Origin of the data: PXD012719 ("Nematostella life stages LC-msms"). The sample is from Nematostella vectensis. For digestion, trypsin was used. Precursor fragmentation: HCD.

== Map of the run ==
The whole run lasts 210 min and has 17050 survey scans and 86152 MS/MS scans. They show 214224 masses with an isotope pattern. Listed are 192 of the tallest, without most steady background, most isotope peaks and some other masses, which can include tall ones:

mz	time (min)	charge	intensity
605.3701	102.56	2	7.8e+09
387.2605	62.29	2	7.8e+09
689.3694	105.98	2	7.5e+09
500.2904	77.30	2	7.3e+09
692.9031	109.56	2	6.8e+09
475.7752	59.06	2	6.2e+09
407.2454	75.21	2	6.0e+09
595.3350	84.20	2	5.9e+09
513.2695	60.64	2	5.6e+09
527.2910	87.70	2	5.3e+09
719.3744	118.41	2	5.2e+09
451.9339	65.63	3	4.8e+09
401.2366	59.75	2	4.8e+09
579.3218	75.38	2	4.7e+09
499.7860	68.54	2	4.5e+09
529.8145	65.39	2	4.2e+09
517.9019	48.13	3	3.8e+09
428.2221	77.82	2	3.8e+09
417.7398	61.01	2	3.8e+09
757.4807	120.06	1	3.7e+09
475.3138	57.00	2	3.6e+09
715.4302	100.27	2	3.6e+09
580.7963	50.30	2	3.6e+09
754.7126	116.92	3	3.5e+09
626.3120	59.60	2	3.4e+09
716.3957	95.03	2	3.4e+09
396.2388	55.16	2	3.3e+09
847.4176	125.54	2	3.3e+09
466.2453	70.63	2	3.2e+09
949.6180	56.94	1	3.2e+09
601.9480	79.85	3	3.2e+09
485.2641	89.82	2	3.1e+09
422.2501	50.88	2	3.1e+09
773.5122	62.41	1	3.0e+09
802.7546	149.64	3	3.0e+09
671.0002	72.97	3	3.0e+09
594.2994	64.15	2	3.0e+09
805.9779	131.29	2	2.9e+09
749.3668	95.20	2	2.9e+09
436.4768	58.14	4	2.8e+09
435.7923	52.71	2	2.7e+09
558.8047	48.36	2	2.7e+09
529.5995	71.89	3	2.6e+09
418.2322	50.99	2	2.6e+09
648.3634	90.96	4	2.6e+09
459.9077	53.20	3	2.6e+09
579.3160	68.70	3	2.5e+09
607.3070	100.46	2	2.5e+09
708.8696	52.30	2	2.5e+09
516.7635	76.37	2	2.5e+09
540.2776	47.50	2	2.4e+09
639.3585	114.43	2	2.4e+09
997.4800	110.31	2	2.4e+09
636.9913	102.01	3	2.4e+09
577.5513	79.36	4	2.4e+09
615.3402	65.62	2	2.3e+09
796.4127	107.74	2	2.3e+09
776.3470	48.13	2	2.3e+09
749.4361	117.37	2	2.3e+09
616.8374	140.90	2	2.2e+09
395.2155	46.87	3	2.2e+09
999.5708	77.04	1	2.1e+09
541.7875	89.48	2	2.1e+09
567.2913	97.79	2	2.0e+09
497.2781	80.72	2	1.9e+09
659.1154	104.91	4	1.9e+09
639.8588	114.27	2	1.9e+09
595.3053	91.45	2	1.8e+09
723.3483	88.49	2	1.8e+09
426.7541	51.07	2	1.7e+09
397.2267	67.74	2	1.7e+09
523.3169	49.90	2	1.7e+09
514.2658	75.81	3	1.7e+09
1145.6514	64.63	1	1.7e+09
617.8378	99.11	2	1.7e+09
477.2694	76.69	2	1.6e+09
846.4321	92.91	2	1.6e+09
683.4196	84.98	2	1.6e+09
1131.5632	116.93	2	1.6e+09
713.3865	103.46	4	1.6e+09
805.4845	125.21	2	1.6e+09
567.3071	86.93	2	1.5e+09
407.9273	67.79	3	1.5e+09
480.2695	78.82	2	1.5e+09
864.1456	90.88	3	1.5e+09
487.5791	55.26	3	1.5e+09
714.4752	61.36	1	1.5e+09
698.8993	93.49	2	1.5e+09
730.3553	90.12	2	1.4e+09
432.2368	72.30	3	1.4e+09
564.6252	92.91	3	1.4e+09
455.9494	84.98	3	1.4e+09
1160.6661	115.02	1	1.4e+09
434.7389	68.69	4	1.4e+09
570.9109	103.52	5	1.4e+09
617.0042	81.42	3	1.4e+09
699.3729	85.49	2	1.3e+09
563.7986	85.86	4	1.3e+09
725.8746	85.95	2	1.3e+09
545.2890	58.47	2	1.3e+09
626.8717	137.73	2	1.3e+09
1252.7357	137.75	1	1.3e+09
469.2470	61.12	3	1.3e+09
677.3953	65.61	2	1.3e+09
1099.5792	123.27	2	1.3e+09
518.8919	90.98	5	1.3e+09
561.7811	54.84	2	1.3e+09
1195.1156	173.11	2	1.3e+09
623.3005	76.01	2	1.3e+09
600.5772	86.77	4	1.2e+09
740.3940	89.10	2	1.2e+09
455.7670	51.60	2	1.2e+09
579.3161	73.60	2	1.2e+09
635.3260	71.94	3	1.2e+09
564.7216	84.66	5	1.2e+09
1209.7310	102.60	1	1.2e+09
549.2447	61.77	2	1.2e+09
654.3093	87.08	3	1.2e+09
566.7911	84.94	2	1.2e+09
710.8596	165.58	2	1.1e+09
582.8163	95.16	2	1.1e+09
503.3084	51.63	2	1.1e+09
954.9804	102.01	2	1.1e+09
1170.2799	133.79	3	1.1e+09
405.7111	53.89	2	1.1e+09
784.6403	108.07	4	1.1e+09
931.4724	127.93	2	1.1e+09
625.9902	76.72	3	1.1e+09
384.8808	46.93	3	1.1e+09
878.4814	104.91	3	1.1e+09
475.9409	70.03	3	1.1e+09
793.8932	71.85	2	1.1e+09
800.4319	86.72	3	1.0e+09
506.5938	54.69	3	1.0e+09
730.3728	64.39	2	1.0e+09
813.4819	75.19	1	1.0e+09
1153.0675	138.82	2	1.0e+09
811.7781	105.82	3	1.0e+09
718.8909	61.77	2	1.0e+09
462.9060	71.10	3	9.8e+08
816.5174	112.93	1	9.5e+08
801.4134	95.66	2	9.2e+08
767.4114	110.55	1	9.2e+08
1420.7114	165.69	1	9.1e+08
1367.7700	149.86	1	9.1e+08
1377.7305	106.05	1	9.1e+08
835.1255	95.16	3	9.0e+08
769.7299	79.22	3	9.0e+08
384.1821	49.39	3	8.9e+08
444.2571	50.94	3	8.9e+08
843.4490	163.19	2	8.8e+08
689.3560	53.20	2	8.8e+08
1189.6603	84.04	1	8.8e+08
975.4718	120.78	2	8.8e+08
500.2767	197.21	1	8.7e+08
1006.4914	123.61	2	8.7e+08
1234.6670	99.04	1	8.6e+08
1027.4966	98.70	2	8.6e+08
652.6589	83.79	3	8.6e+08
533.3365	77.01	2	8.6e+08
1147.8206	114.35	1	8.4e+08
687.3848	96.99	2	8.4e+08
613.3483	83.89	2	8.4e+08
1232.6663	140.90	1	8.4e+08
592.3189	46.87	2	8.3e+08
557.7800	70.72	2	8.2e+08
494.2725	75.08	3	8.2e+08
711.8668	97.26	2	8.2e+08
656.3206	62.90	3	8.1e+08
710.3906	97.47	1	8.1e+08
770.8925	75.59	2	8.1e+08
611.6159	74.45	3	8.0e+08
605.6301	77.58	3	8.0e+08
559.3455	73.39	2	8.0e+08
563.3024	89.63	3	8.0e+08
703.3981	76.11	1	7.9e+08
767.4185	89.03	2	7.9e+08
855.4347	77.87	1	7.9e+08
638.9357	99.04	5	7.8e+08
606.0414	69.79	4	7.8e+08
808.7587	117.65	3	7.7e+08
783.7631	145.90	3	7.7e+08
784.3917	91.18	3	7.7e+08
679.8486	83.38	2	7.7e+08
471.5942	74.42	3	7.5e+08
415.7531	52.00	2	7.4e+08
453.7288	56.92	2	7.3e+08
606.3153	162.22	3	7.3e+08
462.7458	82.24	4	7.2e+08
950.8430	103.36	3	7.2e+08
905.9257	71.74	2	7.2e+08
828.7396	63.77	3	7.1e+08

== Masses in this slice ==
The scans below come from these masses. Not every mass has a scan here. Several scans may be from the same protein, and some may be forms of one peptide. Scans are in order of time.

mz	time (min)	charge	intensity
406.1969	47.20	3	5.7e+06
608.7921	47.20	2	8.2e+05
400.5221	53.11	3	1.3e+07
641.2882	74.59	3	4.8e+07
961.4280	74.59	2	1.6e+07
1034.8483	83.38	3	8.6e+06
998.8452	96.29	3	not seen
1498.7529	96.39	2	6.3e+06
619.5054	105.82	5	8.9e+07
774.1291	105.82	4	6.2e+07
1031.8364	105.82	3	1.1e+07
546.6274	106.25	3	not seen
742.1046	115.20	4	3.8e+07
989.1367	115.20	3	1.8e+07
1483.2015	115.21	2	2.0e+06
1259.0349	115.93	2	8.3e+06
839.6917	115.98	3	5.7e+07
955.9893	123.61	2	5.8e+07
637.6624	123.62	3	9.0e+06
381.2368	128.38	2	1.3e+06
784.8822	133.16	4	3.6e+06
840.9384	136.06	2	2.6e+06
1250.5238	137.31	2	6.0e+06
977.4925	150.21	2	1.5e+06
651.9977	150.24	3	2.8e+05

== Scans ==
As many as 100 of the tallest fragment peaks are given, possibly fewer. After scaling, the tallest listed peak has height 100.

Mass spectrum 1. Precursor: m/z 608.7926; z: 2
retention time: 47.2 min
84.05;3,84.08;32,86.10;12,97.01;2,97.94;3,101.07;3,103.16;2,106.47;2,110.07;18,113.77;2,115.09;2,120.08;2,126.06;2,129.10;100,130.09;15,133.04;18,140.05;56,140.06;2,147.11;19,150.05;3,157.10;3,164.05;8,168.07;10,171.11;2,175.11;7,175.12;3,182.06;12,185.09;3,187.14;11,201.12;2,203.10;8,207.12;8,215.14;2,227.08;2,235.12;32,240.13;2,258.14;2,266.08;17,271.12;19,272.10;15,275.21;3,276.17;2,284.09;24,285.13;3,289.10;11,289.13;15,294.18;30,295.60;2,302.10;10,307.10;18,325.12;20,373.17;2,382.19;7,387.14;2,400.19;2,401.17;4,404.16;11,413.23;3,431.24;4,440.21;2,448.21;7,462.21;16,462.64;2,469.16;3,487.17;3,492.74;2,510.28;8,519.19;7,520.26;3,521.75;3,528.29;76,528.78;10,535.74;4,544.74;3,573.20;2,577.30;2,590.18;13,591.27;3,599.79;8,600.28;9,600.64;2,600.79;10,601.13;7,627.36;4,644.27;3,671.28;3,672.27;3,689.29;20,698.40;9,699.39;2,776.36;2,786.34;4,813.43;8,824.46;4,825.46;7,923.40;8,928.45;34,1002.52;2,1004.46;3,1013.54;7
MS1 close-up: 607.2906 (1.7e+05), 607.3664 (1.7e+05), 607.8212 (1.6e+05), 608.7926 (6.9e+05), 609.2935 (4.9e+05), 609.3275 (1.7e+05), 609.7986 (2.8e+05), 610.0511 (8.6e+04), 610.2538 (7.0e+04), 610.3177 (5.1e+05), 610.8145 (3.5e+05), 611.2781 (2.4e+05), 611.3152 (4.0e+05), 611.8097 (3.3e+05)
Candidate sequences:
1. C[Carbamidomethyl]KDDAVPHFK (prob. 0.99)
Fragment ions:
| m/z | ion |
|---|---|
| 84.08 | immonium K-17 |
| 110.07 | immonium H |
| 120.08 | immonium F |
| 129.10 | y1-18 |
| 130.09 | y1-17 |
| 133.04 | a1 |
| 147.11 | y1 |
| 171.11 | int AV |
| 207.12 | int PH-28 |
| 235.12 | int PH |
| 271.12 | b2-18 |
| 272.10 | b2-17 |
| 276.17 | y2-18 |
| 285.13 | int HF |
| 289.13 | b2 |
| 294.18 | y2 |
| 302.10 | int DDA |
| 382.19 | int PHF |
| 387.14 | b3-17 |
| 401.17 | int DDAV |
| 404.16 | b3 |
| 431.24 | y3 |
| 462.21 | b8(2+) |
| 510.28 | y4-18 |
| 519.19 | b4 |
| 520.26 | y9-17(2+) |
| 528.29 | y4 |
| 528.78 | y9(2+) |
| 535.74 | b9(2+) |
| 573.20 | b5-17 |
| 599.79 | precursor-18(2+) |
| 600.28 | precursor-17(2+) |
| 627.36 | y5 |
| 671.28 | b6-18 |
| 672.27 | b6-17 |
| 689.29 | b6 |
| 698.40 | y6 |
| 786.34 | b7 |
| 813.43 | y7 |
| 923.40 | b8 |
| 928.45 | y8 |

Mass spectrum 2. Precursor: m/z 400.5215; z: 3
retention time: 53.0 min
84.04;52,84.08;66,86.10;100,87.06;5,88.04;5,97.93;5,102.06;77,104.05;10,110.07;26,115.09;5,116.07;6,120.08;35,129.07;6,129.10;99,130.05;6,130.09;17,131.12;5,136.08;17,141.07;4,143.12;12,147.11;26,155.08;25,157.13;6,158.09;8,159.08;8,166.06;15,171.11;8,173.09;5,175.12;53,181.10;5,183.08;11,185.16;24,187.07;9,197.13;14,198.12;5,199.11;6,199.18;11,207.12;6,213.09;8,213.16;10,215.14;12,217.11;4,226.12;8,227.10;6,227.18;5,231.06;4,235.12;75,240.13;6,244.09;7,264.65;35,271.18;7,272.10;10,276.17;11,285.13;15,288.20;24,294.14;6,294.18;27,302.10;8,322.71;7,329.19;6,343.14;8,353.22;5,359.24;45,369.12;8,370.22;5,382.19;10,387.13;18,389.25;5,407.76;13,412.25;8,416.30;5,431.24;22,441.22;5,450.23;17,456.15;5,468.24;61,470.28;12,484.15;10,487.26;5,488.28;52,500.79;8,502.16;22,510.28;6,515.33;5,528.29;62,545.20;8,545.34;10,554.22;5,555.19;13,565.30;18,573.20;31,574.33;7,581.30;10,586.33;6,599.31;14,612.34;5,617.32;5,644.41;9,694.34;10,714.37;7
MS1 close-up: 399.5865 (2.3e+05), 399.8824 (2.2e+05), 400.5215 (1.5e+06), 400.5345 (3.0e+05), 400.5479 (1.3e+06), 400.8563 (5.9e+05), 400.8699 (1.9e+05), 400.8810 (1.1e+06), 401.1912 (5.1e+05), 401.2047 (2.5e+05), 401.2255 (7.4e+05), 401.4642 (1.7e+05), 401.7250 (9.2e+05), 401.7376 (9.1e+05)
Against scan 1, this peptide measures about 17.03 Da lighter. The peaks in common include that scan's y1, y2, y3 and y4. Shifted by that mass: that scan's b2 to 272.10, b3 to 387.13, b4 to 502.16.
Candidate sequences:
1. C[Pyro-carbamidomethyl]KDDAVPHFK (prob. 0.75)
Fragment ions:
| m/z | ion |
|---|---|
| 84.08 | immonium K-17 |
| 88.04 | immonium D |
| 110.07 | immonium H |
| 120.08 | immonium F |
| 129.10 | y1-18 |
| 130.09 | y1-17 |
| 147.11 | y1 |
| 264.65 | y4(2+) |
| 272.10 | b2 |
| 276.17 | y2-18 |
| 294.18 | y2 |
| 302.10 | int DDA |
| 369.12 | b3-18 |
| 382.19 | int PHF |
| 387.13 | b3 |
| 431.24 | y3 |
| 484.15 | b4-18 |
| 502.16 | b4 |
| 510.28 | y4-18 |
| 528.29 | y4 |
| 545.20 | a5 |
| 555.19 | b5-18 |
| 573.20 | b5 |

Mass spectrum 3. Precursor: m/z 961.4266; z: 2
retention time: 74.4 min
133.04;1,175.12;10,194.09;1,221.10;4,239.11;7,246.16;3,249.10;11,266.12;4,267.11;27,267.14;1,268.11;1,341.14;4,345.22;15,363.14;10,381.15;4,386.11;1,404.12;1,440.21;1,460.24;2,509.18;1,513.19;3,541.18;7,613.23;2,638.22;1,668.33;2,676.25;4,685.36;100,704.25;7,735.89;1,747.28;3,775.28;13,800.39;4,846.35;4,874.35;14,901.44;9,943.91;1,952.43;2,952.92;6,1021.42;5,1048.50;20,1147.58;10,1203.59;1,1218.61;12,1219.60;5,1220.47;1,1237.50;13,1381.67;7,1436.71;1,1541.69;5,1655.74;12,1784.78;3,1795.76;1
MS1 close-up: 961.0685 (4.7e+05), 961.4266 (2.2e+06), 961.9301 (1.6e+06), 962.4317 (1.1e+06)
Candidate sequences:
1. HENC[Carbamidomethyl]YAVFTDPQDVAR (prob. 0.99)
Fragment ions:
| m/z | ion |
|---|---|
| 133.04 | immonium C(cam) |
| 175.12 | y1 |
| 239.11 | a2 |
| 246.16 | y2 |
| 249.10 | b2-18 |
| 267.11 | b2 |
| 341.14 | int DPQ |
| 345.22 | y3 |
| 363.14 | b3-18 |
| 381.15 | b3 |
| 386.11 | int ENC[Carbamidomethyl]-18 |
| 404.12 | int ENC[Carbamidomethyl] |
| 440.21 | int PQDV |
| 509.18 | int NC[Carbamidomethyl]YA |
| 513.19 | a4 |
| 541.18 | b4 |
| 668.33 | y6-17 |
| 676.25 | a5 |
| 685.36 | y6 |
| 704.25 | b5 |
| 747.28 | a6 |
| 775.28 | b6 |
| 800.39 | y7 |
| 846.35 | a7 |
| 874.35 | b7 |
| 901.44 | y8 |
| 952.43 | precursor-18(2+) |
| 952.92 | precursor-17(2+) |
| 1021.42 | b8 |
| 1048.50 | y9 |
| 1147.58 | y10 |
| 1218.61 | y11 |
| 1220.47 | b10-17 |
| 1237.50 | b10 |
| 1381.67 | y12 |
| 1541.69 | y13 |
| 1655.74 | y14 |
| 1784.78 | y15 |

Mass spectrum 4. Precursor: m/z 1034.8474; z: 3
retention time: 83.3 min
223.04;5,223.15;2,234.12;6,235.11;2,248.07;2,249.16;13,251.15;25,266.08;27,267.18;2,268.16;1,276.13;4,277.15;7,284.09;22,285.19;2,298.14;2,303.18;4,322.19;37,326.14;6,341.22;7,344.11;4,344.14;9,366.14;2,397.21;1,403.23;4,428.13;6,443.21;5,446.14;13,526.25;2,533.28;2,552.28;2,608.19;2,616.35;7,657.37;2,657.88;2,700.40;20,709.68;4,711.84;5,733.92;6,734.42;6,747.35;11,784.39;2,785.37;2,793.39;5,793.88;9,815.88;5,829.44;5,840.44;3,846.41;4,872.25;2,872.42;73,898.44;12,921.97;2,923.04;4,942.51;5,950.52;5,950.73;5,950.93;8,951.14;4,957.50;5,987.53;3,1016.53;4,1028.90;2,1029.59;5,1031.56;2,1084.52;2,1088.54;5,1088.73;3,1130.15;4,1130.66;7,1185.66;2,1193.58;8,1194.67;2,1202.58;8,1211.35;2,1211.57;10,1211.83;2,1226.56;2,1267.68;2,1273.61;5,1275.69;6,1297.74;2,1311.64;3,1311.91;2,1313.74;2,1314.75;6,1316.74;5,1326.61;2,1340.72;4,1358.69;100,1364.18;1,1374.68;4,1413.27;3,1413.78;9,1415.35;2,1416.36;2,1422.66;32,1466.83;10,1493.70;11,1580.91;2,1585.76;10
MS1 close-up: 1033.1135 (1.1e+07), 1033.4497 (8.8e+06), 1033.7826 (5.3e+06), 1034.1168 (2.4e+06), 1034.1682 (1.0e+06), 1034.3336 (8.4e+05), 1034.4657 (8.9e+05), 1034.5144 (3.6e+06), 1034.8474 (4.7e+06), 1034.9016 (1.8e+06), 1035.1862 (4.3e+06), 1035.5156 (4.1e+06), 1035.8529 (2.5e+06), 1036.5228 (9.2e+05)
Candidate sequences: none found

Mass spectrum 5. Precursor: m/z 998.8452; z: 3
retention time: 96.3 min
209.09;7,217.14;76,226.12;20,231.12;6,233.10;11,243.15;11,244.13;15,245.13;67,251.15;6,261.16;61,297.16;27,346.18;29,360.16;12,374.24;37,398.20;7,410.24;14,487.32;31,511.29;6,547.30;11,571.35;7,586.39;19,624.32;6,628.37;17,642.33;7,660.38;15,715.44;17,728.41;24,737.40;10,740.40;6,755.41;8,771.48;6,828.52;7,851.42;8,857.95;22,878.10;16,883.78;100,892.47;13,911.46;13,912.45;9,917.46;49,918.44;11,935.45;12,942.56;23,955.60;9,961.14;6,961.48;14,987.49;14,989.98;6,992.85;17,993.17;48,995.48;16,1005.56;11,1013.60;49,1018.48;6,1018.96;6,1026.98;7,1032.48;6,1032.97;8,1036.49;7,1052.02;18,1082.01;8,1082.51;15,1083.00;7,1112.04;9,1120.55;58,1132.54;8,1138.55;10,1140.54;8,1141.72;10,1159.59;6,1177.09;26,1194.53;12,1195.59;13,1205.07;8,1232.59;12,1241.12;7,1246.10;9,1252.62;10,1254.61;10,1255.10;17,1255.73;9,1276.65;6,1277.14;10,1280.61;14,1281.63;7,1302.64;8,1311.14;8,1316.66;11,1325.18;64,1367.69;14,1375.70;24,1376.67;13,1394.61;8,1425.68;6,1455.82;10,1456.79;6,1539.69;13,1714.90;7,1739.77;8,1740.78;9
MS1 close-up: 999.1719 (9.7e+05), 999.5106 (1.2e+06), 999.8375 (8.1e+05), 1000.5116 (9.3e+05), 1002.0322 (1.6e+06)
Candidate sequences:
1. LMTPAQIHIC[Carbamidomethyl]DGSDAENKANIEVLLNK (prob. 0.90)
Fragment ions:
| m/z | ion |
|---|---|
| 217.14 | a2 |
| 233.10 | int MT |
| 243.15 | y2-18 |
| 244.13 | y2-17 |
| 245.13 | b2 |
| 251.15 | int IH |
| 261.16 | y2 |
| 297.16 | int PAQ |
| 346.18 | b3 |
| 374.24 | y3 |
| 398.20 | int TPAQ |
| 410.24 | int PAQI |
| 487.32 | y4 |
| 547.30 | int PAQIH |
| 571.35 | y10(2+) |
| 586.39 | y5 |
| 624.32 | b6-18 |
| 628.37 | y11(2+) |
| 642.33 | b6 |
| 660.38 | int PAQIHI |
| 715.44 | y6 |
| 728.41 | y13(2+) |
| 737.40 | b7-18 |
| 755.41 | b7 |
| 828.52 | y7 |
| 857.95 | y16(2+) |
| 883.78 | y24(3+) |
| 892.47 | b8 |
| 917.46 | y25(3+) |
| 942.56 | y8 |
| 961.14 | y26(3+) |
| 961.48 | y26(3+) iso1 |
| 992.85 | precursor-18(3+) |
| 993.17 | precursor-17(3+) |
| 995.48 | y18(2+) |
| 1005.56 | b9 |
| 1013.60 | y9 |
| 1018.48 | b19-17(2+) |
| 1026.98 | b19(2+) |
| 1052.02 | y19(2+) |
| 1112.04 | y20-17(2+) |
| 1120.55 | y20(2+) |
| 1140.54 | b21(2+) |
| 1177.09 | y21(2+) |
| 1205.07 | b22(2+) |
| 1232.59 | y22-17(2+) |
| 1241.12 | y22(2+) |
| 1246.10 | b23-17(2+) |
| 1252.62 | a11 |
| 1254.61 | b23(2+) |
| 1255.73 | y11 |
| 1276.65 | y23(2+) |
| 1280.61 | b11 |
| 1302.64 | b24-17(2+) |
| 1311.14 | b24(2+) |
| 1316.66 | y24-17(2+) |
| 1325.18 | y24(2+) |
| 1367.69 | b25(2+) |
| 1375.70 | y25(2+) |
| 1455.82 | y13 |
| 1539.69 | b14 |
| 1714.90 | y16 |
| 1739.77 | b16 |
| 1740.78 | b16 iso1 |

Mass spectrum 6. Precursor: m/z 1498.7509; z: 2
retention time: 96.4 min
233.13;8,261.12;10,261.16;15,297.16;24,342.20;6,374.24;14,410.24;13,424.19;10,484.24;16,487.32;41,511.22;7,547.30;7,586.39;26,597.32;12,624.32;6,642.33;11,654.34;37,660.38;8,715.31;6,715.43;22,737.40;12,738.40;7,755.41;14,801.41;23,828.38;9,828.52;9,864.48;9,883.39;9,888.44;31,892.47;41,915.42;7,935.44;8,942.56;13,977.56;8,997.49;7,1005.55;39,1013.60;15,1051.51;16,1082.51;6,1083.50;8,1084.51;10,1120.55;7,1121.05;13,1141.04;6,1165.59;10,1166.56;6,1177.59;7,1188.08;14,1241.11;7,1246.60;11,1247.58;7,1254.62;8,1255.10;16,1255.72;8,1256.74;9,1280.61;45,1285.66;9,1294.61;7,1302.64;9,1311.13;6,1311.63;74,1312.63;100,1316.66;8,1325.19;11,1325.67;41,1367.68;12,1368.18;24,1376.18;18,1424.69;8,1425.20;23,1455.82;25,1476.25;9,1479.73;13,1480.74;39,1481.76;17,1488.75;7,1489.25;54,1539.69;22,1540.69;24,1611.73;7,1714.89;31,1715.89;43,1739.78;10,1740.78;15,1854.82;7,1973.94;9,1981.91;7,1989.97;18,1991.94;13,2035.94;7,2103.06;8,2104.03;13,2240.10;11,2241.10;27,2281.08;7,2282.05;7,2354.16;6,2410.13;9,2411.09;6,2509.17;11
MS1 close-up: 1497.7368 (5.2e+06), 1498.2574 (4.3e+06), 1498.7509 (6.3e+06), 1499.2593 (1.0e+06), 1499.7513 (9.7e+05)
Candidate sequences:
1. LMTPAQIHIC[Carbamidomethyl]DGSDAEN[Deamidated]KANIEVLLNK picked at isotope +1 (prob. 0.90)
Fragment ions:
| m/z | ion |
|---|---|
| 261.16 | y2 |
| 297.16 | int PAQ |
| 342.20 | int IEV |
| 374.24 | y3 |
| 410.24 | int PAQI |
| 487.32 | y4 |
| 547.30 | int PAQIH |
| 586.39 | y5 |
| 624.32 | b6-18 |
| 642.33 | b6 |
| 660.38 | int PAQIHI |
| 715.43 | y6 |
| 737.40 | b7-18 |
| 738.40 | b7-17 |
| 755.41 | b7 |
| 828.52 | y7 |
| 864.48 | a8 |
| 892.47 | b8 |
| 942.56 | y8 |
| 977.56 | a9 |
| 1005.55 | b9 |
| 1013.60 | y9 |
| 1084.51 | b20(2+) |
| 1121.05 | y20(2+) |
| 1141.04 | b21(2+) |
| 1165.59 | b10 |
| 1177.59 | y21(2+) |
| 1255.10 | b23(2+) |
| 1256.74 | y11 |
| 1280.61 | b11 |
| 1302.64 | b24-18(2+) |
| 1311.63 | b24(2+) |
| 1316.66 | y24-18(2+) |
| 1325.67 | y24(2+) |
| 1367.68 | y25-17(2+) |
| 1368.18 | b25(2+) |
| 1376.18 | y25(2+) |
| 1424.69 | b13 |
| 1425.20 | b26(2+) |
| 1489.25 | precursor-18(2+) |
| 1539.69 | b14 |
| 1540.69 | b14 iso1 |
| 1715.89 | y16 |
| 1739.78 | b16 |
| 1740.78 | b16 iso1 |
| 1854.82 | b17 |
| 1973.94 | y18-17 |
| 2035.94 | b19-18 |
| 2104.03 | y19 |
| 2241.10 | y20 |
| 2281.08 | b21 |
| 2354.16 | y21 |
| 2410.13 | b22 |
| 2509.17 | b23 |

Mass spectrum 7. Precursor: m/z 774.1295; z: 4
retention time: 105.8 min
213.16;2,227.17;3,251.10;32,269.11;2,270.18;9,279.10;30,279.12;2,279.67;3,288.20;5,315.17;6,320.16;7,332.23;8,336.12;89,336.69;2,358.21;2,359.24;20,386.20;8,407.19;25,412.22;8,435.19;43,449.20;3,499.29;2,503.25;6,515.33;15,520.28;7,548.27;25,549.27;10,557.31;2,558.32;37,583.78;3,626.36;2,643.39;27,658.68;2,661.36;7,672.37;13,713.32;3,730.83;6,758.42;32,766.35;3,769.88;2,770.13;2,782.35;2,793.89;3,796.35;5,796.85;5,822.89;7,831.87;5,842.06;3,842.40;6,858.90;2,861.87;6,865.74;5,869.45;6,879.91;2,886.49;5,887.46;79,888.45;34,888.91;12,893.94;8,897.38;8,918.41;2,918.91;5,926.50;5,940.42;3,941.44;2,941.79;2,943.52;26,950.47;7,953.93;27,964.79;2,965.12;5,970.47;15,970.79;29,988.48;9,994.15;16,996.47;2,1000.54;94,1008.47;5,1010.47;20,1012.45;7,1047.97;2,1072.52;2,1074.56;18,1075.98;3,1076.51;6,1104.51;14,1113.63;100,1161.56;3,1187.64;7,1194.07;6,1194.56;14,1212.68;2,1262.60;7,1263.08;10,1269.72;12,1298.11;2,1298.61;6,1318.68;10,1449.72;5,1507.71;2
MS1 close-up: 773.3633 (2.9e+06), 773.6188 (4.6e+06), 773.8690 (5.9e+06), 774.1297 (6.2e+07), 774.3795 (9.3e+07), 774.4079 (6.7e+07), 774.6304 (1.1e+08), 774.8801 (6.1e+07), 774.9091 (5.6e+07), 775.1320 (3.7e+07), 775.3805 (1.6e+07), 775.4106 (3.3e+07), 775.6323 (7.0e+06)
Candidate sequences:
1. IASNIAHDEGWLAEHMMIMGLTNPEGKK (prob. 0.99)
Fragment ions:
| m/z | ion |
|---|---|
| 279.67 | y5(2+) |
| 315.17 | int SNI |
| 332.23 | y3 |
| 336.69 | y6(2+) |
| 358.21 | a4 |
| 386.20 | b4 |
| 412.22 | int PEGK |
| 499.29 | b5 |
| 558.32 | y5 |
| 672.37 | y6 |
| 769.88 | precursor-17(4+) |
| 770.13 | precursor-17(4+) iso1 |
| 793.89 | y14(2+) |
| 822.89 | b15(2+) |
| 842.06 | y22(3+) |
| 842.40 | y22(3+) iso1 |
| 865.74 | y23(3+) |
| 879.91 | b16-17(2+) |
| 886.49 | y8 |
| 893.94 | y16(2+) |
| 926.50 | y9-17 |
| 940.42 | b26(3+) |
| 941.44 | y25(3+) |
| 943.52 | y9 |
| 950.47 | y17(2+) |
| 953.93 | b17(2+) |
| 970.47 | y26(3+) |
| 994.15 | y27(3+) |
| 1008.47 | b10 |
| 1010.47 | b18(2+) |
| 1074.56 | y10 |
| 1075.98 | b19(2+) |
| 1104.51 | b20(2+) |
| 1187.64 | y11 |
| 1194.07 | y21(2+) |
| 1194.56 | b11 |
| 1262.60 | y22(2+) |
| 1298.11 | y23(2+) |
| 1298.61 | y23(2+) iso1 |
| 1318.68 | y12 |
| 1449.72 | y13 |
| 1507.71 | b14 |

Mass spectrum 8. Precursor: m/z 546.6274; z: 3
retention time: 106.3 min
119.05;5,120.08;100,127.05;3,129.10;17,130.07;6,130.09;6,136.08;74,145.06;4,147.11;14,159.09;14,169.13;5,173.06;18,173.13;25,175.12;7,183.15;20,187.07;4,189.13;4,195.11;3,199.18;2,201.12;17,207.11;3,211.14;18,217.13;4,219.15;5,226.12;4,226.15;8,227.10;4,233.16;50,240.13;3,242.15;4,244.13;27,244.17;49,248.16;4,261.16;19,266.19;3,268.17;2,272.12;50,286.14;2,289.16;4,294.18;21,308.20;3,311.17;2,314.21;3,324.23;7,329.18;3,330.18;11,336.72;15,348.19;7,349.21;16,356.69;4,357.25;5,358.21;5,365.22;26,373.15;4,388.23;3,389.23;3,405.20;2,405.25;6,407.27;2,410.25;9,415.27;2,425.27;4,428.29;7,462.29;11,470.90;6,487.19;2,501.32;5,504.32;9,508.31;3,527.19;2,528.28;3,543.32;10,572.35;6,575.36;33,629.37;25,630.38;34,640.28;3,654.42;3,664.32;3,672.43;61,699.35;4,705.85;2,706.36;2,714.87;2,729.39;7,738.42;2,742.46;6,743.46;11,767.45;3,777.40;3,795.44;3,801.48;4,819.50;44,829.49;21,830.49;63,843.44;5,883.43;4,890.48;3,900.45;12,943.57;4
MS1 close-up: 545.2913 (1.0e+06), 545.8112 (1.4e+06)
Candidate sequences:
1. PLPPVAYGNWDALPK (prob. 0.99)
Fragment ions:
| m/z | ion |
|---|---|
| 129.10 | y1-18 |
| 130.09 | y1-17 |
| 136.08 | immonium Y |
| 147.11 | y1 |
| 159.09 | immonium W |
| 183.15 | a2 |
| 211.14 | b2 |
| 226.15 | y2-18 |
| 244.17 | y2 |
| 268.17 | int PVA |
| 294.18 | int PPV |
| 308.20 | b3 |
| 356.69 | y6-17(2+) |
| 357.25 | y3 |
| 365.22 | int PPVA |
| 373.15 | int WDA |
| 405.25 | b4 |
| 428.29 | y4 |
| 487.19 | int NWDA |
| 504.32 | b5 |
| 528.28 | int PPVAY |
| 543.32 | y5 |
| 575.36 | b6 |
| 705.85 | y13-17(2+) |
| 729.39 | y6 |
| 738.42 | b7 |
| 767.45 | a8 |
| 795.44 | b8 |
| 843.44 | y7 |
| 883.43 | y8-17 |
| 900.45 | y8 |

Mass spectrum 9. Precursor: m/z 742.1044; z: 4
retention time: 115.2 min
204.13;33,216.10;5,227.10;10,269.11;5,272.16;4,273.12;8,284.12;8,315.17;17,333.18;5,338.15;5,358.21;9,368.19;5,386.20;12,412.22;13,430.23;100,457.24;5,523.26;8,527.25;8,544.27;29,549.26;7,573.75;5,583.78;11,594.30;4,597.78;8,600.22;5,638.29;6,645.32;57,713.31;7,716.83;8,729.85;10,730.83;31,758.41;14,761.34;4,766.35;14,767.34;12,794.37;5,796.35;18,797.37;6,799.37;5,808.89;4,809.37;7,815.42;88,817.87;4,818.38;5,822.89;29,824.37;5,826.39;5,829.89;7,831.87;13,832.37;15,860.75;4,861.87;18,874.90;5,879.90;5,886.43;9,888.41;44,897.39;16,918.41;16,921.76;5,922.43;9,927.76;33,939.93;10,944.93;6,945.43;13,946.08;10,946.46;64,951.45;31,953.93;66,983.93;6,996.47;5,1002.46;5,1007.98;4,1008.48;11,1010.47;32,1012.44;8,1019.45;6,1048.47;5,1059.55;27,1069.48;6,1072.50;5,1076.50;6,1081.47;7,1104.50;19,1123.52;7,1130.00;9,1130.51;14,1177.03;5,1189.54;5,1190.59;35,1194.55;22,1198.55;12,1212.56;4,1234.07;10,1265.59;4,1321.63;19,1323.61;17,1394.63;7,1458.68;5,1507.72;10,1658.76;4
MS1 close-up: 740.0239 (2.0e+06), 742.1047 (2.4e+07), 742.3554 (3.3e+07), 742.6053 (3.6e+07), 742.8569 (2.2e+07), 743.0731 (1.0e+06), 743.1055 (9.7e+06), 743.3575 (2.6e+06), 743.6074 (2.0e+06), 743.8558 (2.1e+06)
Compared with scan 7, this peptide measures about 128.10 Da lighter. Recurring here: that scan's b4, b10, b11, b14, b15(2+), b17(2+), b18(2+) and b20(2+). Moved by the same mass: that scan's y3 to 204.13 (y2 here), y5 to 430.23 (y4 here), y6 to 544.27 (y5 here), y8 to 758.41 (y7 here), y9 to 815.42 (y8 here).
Candidate sequences:
1. IASNIAHDEGWLAEHMMIMGLTNPEGK (prob. 0.99)
Fragment ions:
| m/z | ion |
|---|---|
| 204.13 | y2 |
| 216.10 | int TN |
| 227.10 | int PE |
| 269.11 | int HM |
| 272.16 | b3 |
| 273.12 | int ASN |
| 284.12 | int PEG |
| 315.17 | y3-18 |
| 333.18 | y3 |
| 338.15 | int AEH |
| 358.21 | a4 |
| 368.19 | b4-18 |
| 386.20 | b4 |
| 412.22 | y4-18 |
| 430.23 | y4 |
| 527.25 | y5-17 |
| 544.27 | y5 |
| 597.78 | b11(2+) |
| 645.32 | y6 |
| 729.85 | y13(2+) |
| 758.41 | y7 |
| 794.37 | y14(2+) |
| 799.37 | y21(3+) |
| 815.42 | y8 |
| 822.89 | b15(2+) |
| 829.89 | y15(2+) |
| 860.75 | y23(3+) |
| 879.90 | b16-17(2+) |
| 886.43 | y16(2+) |
| 888.41 | b16(2+) |
| 927.76 | y25(3+) |
| 944.93 | b17-18(2+) |
| 945.43 | b17-18(2+) iso1 |
| 946.46 | y9 |
| 951.45 | b9 |
| 953.93 | b17(2+) |
| 1007.98 | y18(2+) |
| 1008.48 | b10 |
| 1010.47 | b18(2+) |
| 1059.55 | y10 |
| 1072.50 | y19(2+) |
| 1104.50 | b20(2+) |
| 1130.00 | y20(2+) |
| 1189.54 | y21-18(2+) |
| 1190.59 | y11 |
| 1194.55 | b11 |
| 1198.55 | y21(2+) |
| 1234.07 | y22(2+) |
| 1321.63 | y12 |
| 1458.68 | y13 |
| 1507.72 | b14 |
| 1658.76 | y15 |

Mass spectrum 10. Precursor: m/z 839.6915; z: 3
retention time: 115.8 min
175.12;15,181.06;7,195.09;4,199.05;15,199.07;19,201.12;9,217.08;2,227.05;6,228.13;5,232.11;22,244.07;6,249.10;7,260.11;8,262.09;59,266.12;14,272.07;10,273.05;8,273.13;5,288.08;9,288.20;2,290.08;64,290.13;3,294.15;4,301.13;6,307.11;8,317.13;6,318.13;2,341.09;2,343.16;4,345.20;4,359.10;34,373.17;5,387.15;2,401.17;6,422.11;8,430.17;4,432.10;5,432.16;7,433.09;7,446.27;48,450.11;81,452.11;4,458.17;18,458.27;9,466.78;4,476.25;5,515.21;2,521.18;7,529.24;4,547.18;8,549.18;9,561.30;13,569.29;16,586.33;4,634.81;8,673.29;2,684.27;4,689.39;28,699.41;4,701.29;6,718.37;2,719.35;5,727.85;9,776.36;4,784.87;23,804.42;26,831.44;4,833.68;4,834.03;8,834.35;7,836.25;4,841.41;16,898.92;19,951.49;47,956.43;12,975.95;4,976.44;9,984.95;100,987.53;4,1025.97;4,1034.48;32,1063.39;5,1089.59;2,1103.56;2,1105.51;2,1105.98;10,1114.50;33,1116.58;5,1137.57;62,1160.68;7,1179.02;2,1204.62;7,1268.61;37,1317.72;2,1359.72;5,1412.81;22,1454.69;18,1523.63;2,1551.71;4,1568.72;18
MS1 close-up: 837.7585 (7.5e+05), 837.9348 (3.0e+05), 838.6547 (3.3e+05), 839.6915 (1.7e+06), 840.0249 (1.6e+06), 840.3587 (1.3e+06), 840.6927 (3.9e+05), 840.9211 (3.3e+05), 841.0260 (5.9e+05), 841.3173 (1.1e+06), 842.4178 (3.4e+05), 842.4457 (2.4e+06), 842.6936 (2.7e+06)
Candidate sequences:
1. C[Carbamidomethyl]EC[Carbamidomethyl]VGDDINWMWFDKDGTLR (prob. 0.99)
Fragment ions:
| m/z | ion |
|---|---|
| 175.12 | y1 |
| 228.13 | int IN |
| 232.11 | int C[Carbamidomethyl]V-28 |
| 260.11 | int C[Carbamidomethyl]V |
| 262.09 | a2 |
| 272.07 | b2-18 |
| 273.13 | int NW-28 |
| 288.08 | int GDD |
| 288.20 | y2 |
| 290.08 | b2 |
| 290.13 | int WM-28 |
| 301.13 | int NW |
| 317.13 | int C[Carbamidomethyl]VG |
| 318.13 | int WM |
| 343.16 | int DIN |
| 345.20 | y6(2+) |
| 387.15 | int VGDD |
| 401.17 | int GDDI |
| 422.11 | a3 |
| 432.10 | b3-18 |
| 446.27 | y4 |
| 450.11 | b3 |
| 476.25 | y8(2+) |
| 521.18 | a4 |
| 529.24 | int DINW |
| 549.18 | b4 |
| 561.30 | y5 |
| 569.29 | y9(2+) |
| 634.81 | y10(2+) |
| 689.39 | y6 |
| 727.85 | y11(2+) |
| 776.36 | y12-17(2+) |
| 784.87 | y12(2+) |
| 804.42 | y7 |
| 833.68 | precursor-18(3+) |
| 836.25 | b7 |
| 841.41 | y13(2+) |
| 898.92 | y14(2+) |
| 951.49 | y8 |
| 956.43 | y15(2+) |
| 975.95 | y16-18(2+) |
| 976.44 | y16-17(2+) |
| 984.95 | y16(2+) |
| 1025.97 | y17-17(2+) |
| 1034.48 | y17(2+) |
| 1063.39 | b9 |
| 1105.98 | y18-17(2+) |
| 1114.50 | y18(2+) |
| 1137.57 | y9 |
| 1179.02 | y19(2+) |
| 1268.61 | y10 |
| 1454.69 | y11 |
| 1551.71 | y12-17 |
| 1568.72 | y12 |

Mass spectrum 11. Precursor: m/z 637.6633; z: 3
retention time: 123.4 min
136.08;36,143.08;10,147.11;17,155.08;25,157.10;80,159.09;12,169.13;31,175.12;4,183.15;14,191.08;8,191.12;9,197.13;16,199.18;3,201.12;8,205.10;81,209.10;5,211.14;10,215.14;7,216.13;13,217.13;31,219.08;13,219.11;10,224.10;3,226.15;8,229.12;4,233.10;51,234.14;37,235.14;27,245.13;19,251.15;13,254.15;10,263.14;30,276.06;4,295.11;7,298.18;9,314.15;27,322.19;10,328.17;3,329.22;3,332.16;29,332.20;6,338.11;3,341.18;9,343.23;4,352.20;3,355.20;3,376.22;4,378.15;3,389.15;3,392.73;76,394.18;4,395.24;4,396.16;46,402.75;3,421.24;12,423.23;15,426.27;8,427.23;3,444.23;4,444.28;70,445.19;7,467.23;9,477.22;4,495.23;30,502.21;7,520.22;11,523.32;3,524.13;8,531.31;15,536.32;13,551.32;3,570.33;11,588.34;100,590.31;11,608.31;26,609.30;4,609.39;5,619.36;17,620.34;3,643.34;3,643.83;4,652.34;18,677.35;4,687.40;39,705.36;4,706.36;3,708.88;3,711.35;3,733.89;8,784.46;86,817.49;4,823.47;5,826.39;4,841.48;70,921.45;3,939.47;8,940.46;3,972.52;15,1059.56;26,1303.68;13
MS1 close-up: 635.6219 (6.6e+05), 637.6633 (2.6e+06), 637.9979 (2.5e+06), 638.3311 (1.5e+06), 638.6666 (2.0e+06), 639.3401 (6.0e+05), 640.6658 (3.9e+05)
Candidate sequences:
1. TMYVLPFSMGPVGSPISK (prob. 0.99)
Fragment ions:
| m/z | ion |
|---|---|
| 136.08 | immonium Y |
| 147.11 | y1 |
| 155.08 | int GP |
| 157.10 | int VG |
| 169.13 | int PV-28 |
| 183.15 | int LP-28 |
| 191.08 | int SM-28 |
| 197.13 | int PV |
| 201.12 | int IS |
| 205.10 | a2 |
| 211.14 | int LP |
| 216.13 | y2-18 |
| 217.13 | int PF-28 |
| 219.08 | int SM |
| 233.10 | b2 |
| 234.14 | y2 |
| 235.14 | int YV-28 |
| 245.13 | int PF |
| 254.15 | int GPV |
| 263.14 | int YV |
| 295.11 | int MY |
| 298.18 | int SPI |
| 314.15 | int PFS-18 |
| 329.22 | y3-18 |
| 332.16 | int PFS |
| 341.18 | int PVGS |
| 355.20 | int GSPI |
| 376.22 | int YVL |
| 378.15 | b3-18 |
| 392.73 | y8(2+) |
| 394.18 | int MYV |
| 396.16 | b3 |
| 421.24 | y9(2+) |
| 426.27 | y4-18 |
| 444.28 | y4 |
| 467.23 | a4 |
| 477.22 | b4-18 |
| 495.23 | b4 |
| 520.22 | int PFSMG |
| 531.31 | y5 |
| 551.32 | int PVGSPI |
| 570.33 | y6-18 |
| 588.34 | y6 |
| 608.31 | b5 |
| 643.34 | y13-18(2+) |
| 643.83 | y13-17(2+) |
| 652.34 | y13(2+) |
| 687.40 | y7 |
| 705.36 | b6 |
| 708.88 | y14(2+) |
| 784.46 | y8 |
| 823.47 | y9-18 |
| 841.48 | y9 |
| 921.45 | b8-18 |
| 939.47 | b8 |
| 972.52 | y10 |
| 1059.56 | y11 |
| 1303.68 | y13 |

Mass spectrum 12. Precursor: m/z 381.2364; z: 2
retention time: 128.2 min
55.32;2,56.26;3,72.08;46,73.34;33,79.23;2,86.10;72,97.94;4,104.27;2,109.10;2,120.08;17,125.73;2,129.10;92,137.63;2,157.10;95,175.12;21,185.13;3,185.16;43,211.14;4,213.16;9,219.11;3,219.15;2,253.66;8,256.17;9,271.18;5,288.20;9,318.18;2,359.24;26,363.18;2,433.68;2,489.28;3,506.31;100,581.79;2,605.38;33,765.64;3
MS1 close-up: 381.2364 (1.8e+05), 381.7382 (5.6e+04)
Candidate sequences:
1. GVVLAFR (prob. 0.70)
Fragment ions:
| m/z | ion |
|---|---|
| 72.08 | immonium V |
| 86.10 | immonium L/I |
| 120.08 | immonium F |
| 129.10 | a2 |
| 157.10 | b2 |
| 175.12 | y1 |
| 185.13 | int LA |
| 185.16 | int VL-28 |
| 213.16 | int VL |
| 219.11 | int AF |
| 253.66 | y4(2+) |
| 256.17 | b3 |
| 489.28 | y4-17 |
| 506.31 | y4 |
| 605.38 | y5 |

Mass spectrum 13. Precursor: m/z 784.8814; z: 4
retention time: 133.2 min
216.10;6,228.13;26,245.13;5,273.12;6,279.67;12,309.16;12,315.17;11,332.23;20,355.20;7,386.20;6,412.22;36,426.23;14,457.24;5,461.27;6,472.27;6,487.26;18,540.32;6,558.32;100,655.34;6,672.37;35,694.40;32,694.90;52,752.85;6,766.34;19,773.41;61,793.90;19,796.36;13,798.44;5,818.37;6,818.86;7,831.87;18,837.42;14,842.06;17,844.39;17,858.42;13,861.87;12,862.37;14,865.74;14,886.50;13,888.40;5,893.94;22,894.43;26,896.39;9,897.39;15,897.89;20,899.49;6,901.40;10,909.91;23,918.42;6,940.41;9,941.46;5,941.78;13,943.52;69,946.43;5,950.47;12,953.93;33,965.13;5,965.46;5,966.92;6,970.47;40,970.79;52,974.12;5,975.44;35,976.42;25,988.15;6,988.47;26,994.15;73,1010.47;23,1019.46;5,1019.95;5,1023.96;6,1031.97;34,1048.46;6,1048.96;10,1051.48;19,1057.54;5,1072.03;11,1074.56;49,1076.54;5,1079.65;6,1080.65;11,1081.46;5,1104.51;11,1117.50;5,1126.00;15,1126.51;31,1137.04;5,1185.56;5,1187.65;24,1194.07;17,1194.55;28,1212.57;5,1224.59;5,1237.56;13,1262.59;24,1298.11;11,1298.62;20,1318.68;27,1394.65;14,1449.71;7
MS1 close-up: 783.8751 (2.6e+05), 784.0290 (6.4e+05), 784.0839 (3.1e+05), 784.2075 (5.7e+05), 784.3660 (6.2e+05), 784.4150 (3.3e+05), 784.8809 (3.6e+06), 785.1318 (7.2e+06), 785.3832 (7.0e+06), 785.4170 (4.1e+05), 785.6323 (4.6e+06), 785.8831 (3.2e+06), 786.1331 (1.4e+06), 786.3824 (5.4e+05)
Candidate sequences:
1. [Carbamyl]-IASNIAHDEGWLAEHMMIMGLTNPEGKK (prob. 0.35)
Fragment ions:
| m/z | ion |
|---|---|
| 216.10 | int TN |
| 228.13 | b2 |
| 245.13 | int MI |
| 273.12 | int ASN |
| 279.67 | y5(2+) |
| 315.17 | b3 |
| 332.23 | y3 |
| 386.20 | int ASNI |
| 412.22 | int PEGK |
| 426.23 | int LTNP |
| 461.27 | y4 |
| 472.27 | y9(2+) |
| 540.32 | y5-18 |
| 558.32 | y5 |
| 655.34 | y6-17 |
| 672.37 | y6 |
| 773.41 | y7 |
| 793.90 | y14(2+) |
| 842.06 | y22(3+) |
| 844.39 | b15(2+) |
| 858.42 | y15(2+) |
| 865.74 | y23(3+) |
| 886.50 | y8 |
| 893.94 | y16(2+) |
| 901.40 | b16-17(2+) |
| 909.91 | b16(2+) |
| 941.46 | y25(3+) |
| 943.52 | y9 |
| 950.47 | y17(2+) |
| 966.92 | b17-17(2+) |
| 970.47 | y26(3+) |
| 975.44 | b17(2+) |
| 994.15 | y27(3+) |
| 1031.97 | b18(2+) |
| 1051.48 | b10 |
| 1057.54 | y10-17 |
| 1072.03 | y19(2+) |
| 1074.56 | y10 |
| 1117.50 | b20-17(2+) |
| 1126.00 | b20(2+) |
| 1126.51 | b20(2+) iso1 |
| 1185.56 | y21-17(2+) |
| 1187.65 | y11 |
| 1194.07 | y21(2+) |
| 1237.56 | b11 |
| 1262.59 | y22(2+) |
| 1298.11 | y23(2+) |
| 1298.62 | y23(2+) iso1 |
| 1318.68 | y12 |
| 1394.65 | b25-17(2+) |
| 1449.71 | y13 |

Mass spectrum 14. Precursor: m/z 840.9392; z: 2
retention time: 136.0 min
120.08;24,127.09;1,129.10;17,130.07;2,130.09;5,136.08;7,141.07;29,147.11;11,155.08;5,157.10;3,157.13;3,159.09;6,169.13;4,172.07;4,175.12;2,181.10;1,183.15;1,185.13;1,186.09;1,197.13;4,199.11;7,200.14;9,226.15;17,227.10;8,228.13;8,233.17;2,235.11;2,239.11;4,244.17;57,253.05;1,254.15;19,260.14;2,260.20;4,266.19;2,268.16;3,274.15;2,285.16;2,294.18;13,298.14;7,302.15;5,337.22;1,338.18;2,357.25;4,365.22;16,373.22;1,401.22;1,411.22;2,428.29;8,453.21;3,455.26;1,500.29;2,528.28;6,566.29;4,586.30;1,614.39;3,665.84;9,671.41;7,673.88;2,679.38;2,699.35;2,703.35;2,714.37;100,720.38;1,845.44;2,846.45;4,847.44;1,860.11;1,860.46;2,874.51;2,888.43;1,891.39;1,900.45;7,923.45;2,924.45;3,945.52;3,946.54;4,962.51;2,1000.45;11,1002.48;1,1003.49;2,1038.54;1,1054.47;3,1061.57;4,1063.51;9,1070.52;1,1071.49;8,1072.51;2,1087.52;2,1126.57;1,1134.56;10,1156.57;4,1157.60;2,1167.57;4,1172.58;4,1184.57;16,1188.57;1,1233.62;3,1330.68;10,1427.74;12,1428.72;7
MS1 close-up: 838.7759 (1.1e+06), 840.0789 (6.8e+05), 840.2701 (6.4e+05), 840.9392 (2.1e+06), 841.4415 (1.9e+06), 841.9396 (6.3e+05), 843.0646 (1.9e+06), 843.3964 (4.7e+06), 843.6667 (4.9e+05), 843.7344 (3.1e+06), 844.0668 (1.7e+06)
Relative to scan 8, this peptide measures about 43.00 Da heavier. Recurring here: that scan's y1, y2, y3, y4 and y8. Shifted by that mass: that scan's b2 to 254.15.
Candidate sequences:
1. [Carbamyl]-PLPPVAYGNWDALPK (prob. 0.90)
Fragment ions:
| m/z | ion |
|---|---|
| 129.10 | y1-18 |
| 130.09 | y1-17 |
| 136.08 | immonium Y |
| 141.07 | b1 |
| 147.11 | y1 |
| 157.13 | int AL-28 |
| 159.09 | immonium W |
| 169.13 | int PV-28 |
| 172.07 | int GN |
| 185.13 | int AL |
| 197.13 | int PV |
| 226.15 | a2 |
| 235.11 | int AY |
| 244.17 | y2 |
| 254.15 | b2 |
| 268.16 | int PVA |
| 294.18 | int PPV |
| 357.25 | y3 |
| 365.22 | int PPVA |
| 428.29 | y4 |
| 528.28 | int PPVAY |
| 665.84 | y12(2+) |
| 714.37 | y13(2+) |
| 900.45 | y8 |
| 1063.51 | y9 |
| 1134.56 | y10 |
| 1233.62 | y11 |
| 1330.68 | y12 |
| 1427.74 | y13 |

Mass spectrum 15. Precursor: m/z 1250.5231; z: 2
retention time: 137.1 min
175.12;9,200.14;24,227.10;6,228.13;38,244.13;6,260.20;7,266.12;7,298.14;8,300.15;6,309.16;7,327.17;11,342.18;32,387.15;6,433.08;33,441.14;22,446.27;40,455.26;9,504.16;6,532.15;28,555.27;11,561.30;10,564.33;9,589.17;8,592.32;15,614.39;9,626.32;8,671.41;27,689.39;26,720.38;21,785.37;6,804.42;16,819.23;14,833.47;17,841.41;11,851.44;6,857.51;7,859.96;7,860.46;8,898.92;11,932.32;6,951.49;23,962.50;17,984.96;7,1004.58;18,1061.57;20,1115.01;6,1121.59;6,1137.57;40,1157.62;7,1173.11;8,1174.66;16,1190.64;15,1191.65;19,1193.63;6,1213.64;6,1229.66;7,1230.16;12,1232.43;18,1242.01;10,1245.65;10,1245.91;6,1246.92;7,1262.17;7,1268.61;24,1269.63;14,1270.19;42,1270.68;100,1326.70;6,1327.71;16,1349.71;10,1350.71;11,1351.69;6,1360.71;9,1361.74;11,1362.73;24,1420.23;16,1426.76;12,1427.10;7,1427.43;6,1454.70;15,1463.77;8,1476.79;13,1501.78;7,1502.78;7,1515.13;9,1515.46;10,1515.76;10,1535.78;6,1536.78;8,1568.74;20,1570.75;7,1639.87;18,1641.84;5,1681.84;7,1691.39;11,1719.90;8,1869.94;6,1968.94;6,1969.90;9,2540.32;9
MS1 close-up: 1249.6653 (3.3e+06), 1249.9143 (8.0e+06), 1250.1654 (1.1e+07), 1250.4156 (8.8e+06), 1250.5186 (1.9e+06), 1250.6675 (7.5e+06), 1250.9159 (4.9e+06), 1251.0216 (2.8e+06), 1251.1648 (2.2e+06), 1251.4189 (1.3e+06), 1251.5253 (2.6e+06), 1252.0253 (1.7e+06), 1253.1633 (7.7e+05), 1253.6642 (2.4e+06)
Against scan 10, the neutral mass is about 17.02 Da lighter. Shared peaks include scan 10's y8, y9, y10, y11, y12, y13(2+), y14(2+) and y16(2+). Shifted by that mass: scan 10's b3 to 433.08, b4 to 532.15, b7 to 819.23.
Candidate sequences:
1. C[Pyro-carbamidomethyl]EC[Carbamidomethyl]VGDDINWMWFDKDGTLR (prob. 0.75)
Fragment ions:
| m/z | ion |
|---|---|
| 175.12 | y1 |
| 387.15 | int VGDD |
| 433.08 | b3 |
| 446.27 | y4 |
| 504.16 | a4 |
| 532.15 | b4 |
| 561.30 | y5 |
| 589.17 | b5 |
| 689.39 | y6 |
| 804.42 | y7 |
| 819.23 | b7 |
| 841.41 | y13(2+) |
| 898.92 | y14(2+) |
| 932.32 | b8 |
| 951.49 | y8 |
| 984.96 | y16(2+) |
| 1137.57 | y9 |
| 1232.43 | b10 |
| 1242.01 | precursor-17(2+) |
| 1268.61 | y10 |
| 1454.70 | y11 |
| 1568.74 | y12 |

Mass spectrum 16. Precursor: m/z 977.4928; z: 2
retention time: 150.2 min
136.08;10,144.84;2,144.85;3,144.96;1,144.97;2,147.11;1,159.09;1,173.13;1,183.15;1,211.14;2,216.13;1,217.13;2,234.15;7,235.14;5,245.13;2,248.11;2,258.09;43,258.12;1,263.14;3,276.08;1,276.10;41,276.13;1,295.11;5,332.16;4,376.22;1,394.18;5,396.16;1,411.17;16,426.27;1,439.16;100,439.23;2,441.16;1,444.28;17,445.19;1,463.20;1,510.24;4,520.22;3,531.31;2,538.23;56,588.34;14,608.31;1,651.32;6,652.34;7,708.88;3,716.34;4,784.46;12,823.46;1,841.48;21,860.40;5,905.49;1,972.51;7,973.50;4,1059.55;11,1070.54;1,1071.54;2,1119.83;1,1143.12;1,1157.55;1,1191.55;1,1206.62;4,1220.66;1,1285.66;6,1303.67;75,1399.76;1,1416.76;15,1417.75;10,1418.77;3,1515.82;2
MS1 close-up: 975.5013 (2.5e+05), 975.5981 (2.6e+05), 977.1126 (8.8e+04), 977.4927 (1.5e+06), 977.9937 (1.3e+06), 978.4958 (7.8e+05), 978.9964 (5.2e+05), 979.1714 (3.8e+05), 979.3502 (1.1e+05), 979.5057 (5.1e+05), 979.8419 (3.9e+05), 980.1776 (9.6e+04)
Compared with scan 11, this peptide measures about 43.00 Da heavier. Shared peaks include scan 11's y6, y8, y9, y10, y11, y13, y13(2+) and y14(2+). Shifted by that mass: that scan's b2 to 276.10, b3 to 439.16, b4 to 538.23, b5 to 651.32.
Candidate sequences:
1. [Carbamyl]-TMYVLPFSMGPVGSPISK (prob. 0.90)
Fragment ions:
| m/z | ion |
|---|---|
| 136.08 | immonium Y |
| 147.11 | y1 |
| 183.15 | int LP-28 |
| 211.14 | int LP |
| 216.13 | y2-18 |
| 217.13 | int PF-28 |
| 234.15 | y2 |
| 235.14 | int YV-28 |
| 245.13 | int PF |
| 248.11 | a2 |
| 258.09 | b2-18 |
| 263.14 | int YV |
| 276.10 | b2 |
| 295.11 | int MY |
| 332.16 | int PFS |
| 376.22 | int YVL |
| 394.18 | int MYV |
| 411.17 | a3 |
| 426.27 | y4-18 |
| 439.16 | b3 |
| 444.28 | y4 |
| 463.20 | int PFSM |
| 510.24 | a4 |
| 520.22 | b4-18 |
| 531.31 | y5 |
| 538.23 | b4 |
| 588.34 | y6 |
| 651.32 | b5 |
| 652.34 | y13(2+) |
| 708.88 | y14(2+) |
| 784.46 | y8 |
| 823.46 | y9-18 |
| 841.48 | y9 |
| 972.51 | y10 |
| 1059.55 | y11 |
| 1206.62 | y12 |
| 1285.66 | y13-18 |
| 1303.67 | y13 |
| 1416.76 | y14 |
| 1515.82 | y15 |

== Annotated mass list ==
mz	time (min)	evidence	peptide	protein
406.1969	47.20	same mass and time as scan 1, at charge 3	C[Carbamidomethyl]KDDAVPHFK	phosphoenolpyruvate carboxykinase (GTP) (A7S416)
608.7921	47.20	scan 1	C[Carbamidomethyl]KDDAVPHFK	phosphoenolpyruvate carboxykinase (GTP) (A7S416)
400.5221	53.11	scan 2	C[Pyro-carbamidomethyl]KDDAVPHFK (uncertain)	phosphoenolpyruvate carboxykinase (GTP) (A7S416), if the peptide is right
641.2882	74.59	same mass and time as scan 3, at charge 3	HENC[Carbamidomethyl]YAVFTDPQDVAR	phosphoenolpyruvate carboxykinase (GTP) (A7S416)
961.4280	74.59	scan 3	HENC[Carbamidomethyl]YAVFTDPQDVAR	phosphoenolpyruvate carboxykinase (GTP) (A7S416)
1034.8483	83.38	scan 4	not assigned	-
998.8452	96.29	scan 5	LMTPAQIHIC[Carbamidomethyl]DGSDAENKANIEVLLNK	phosphoenolpyruvate carboxykinase (GTP) (A7S416)
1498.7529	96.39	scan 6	LMTPAQIHIC[Carbamidomethyl]DGSDAEN[Deamidated]KANIEVLLNK picked at isotope +1	phosphoenolpyruvate carboxykinase (GTP) (A7S416)
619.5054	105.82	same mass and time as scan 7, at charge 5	IASNIAHDEGWLAEHMMIMGLTNPEGKK	phosphoenolpyruvate carboxykinase (GTP) (A7S416)
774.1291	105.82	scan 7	IASNIAHDEGWLAEHMMIMGLTNPEGKK	phosphoenolpyruvate carboxykinase (GTP) (A7S416)
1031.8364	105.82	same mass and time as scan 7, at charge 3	IASNIAHDEGWLAEHMMIMGLTNPEGKK	phosphoenolpyruvate carboxykinase (GTP) (A7S416)
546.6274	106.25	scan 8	PLPPVAYGNWDALPK	phosphoenolpyruvate carboxykinase (GTP) (A7S416)
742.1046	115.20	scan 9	IASNIAHDEGWLAEHMMIMGLTNPEGK	phosphoenolpyruvate carboxykinase (GTP) (A7S416)
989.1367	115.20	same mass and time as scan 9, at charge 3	IASNIAHDEGWLAEHMMIMGLTNPEGK	phosphoenolpyruvate carboxykinase (GTP) (A7S416)
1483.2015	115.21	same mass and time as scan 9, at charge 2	IASNIAHDEGWLAEHMMIMGLTNPEGK	phosphoenolpyruvate carboxykinase (GTP) (A7S416)
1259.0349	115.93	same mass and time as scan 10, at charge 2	C[Carbamidomethyl]EC[Carbamidomethyl]VGDDINWMWFDKDGTLR	phosphoenolpyruvate carboxykinase (GTP) (A7S416)
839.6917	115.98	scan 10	C[Carbamidomethyl]EC[Carbamidomethyl]VGDDINWMWFDKDGTLR	phosphoenolpyruvate carboxykinase (GTP) (A7S416)
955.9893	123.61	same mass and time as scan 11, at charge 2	TMYVLPFSMGPVGSPISK	phosphoenolpyruvate carboxykinase (GTP) (A7S416)
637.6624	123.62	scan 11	TMYVLPFSMGPVGSPISK	phosphoenolpyruvate carboxykinase (GTP) (A7S416)
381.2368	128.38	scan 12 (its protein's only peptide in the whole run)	GVVLAFR (uncertain)	MIF4G domain-containing protein (A7SMV2), if the peptide is right (rests on one peptide)
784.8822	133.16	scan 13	[Carbamyl]-IASNIAHDEGWLAEHMMIMGLTNPEGKK (only a guess)	phosphoenolpyruvate carboxykinase (GTP) (A7S416), if the peptide is right
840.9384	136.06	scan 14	[Carbamyl]-PLPPVAYGNWDALPK	phosphoenolpyruvate carboxykinase (GTP) (A7S416)
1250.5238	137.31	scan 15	C[Pyro-carbamidomethyl]EC[Carbamidomethyl]VGDDINWMWFDKDGTLR (uncertain)	phosphoenolpyruvate carboxykinase (GTP) (A7S416), if the peptide is right
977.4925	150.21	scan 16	[Carbamyl]-TMYVLPFSMGPVGSPISK	phosphoenolpyruvate carboxykinase (GTP) (A7S416)
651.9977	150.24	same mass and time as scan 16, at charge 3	[Carbamyl]-TMYVLPFSMGPVGSPISK	phosphoenolpyruvate carboxykinase (GTP) (A7S416)

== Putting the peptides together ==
- Scans 1, 3, 5, 6, 7, 8, 9, 10, 11, 14 and 16: 8 peptides of phosphoenolpyruvate carboxykinase (GTP) (NEMVEDRAFT_v1g166166, A7S416). These scans cover residues 2-16, 28-54, 63-78, 89-98, 130-147, 241-268 and 296-315 of its 619 residues. Scans 2, 13 and 15 may belong here too.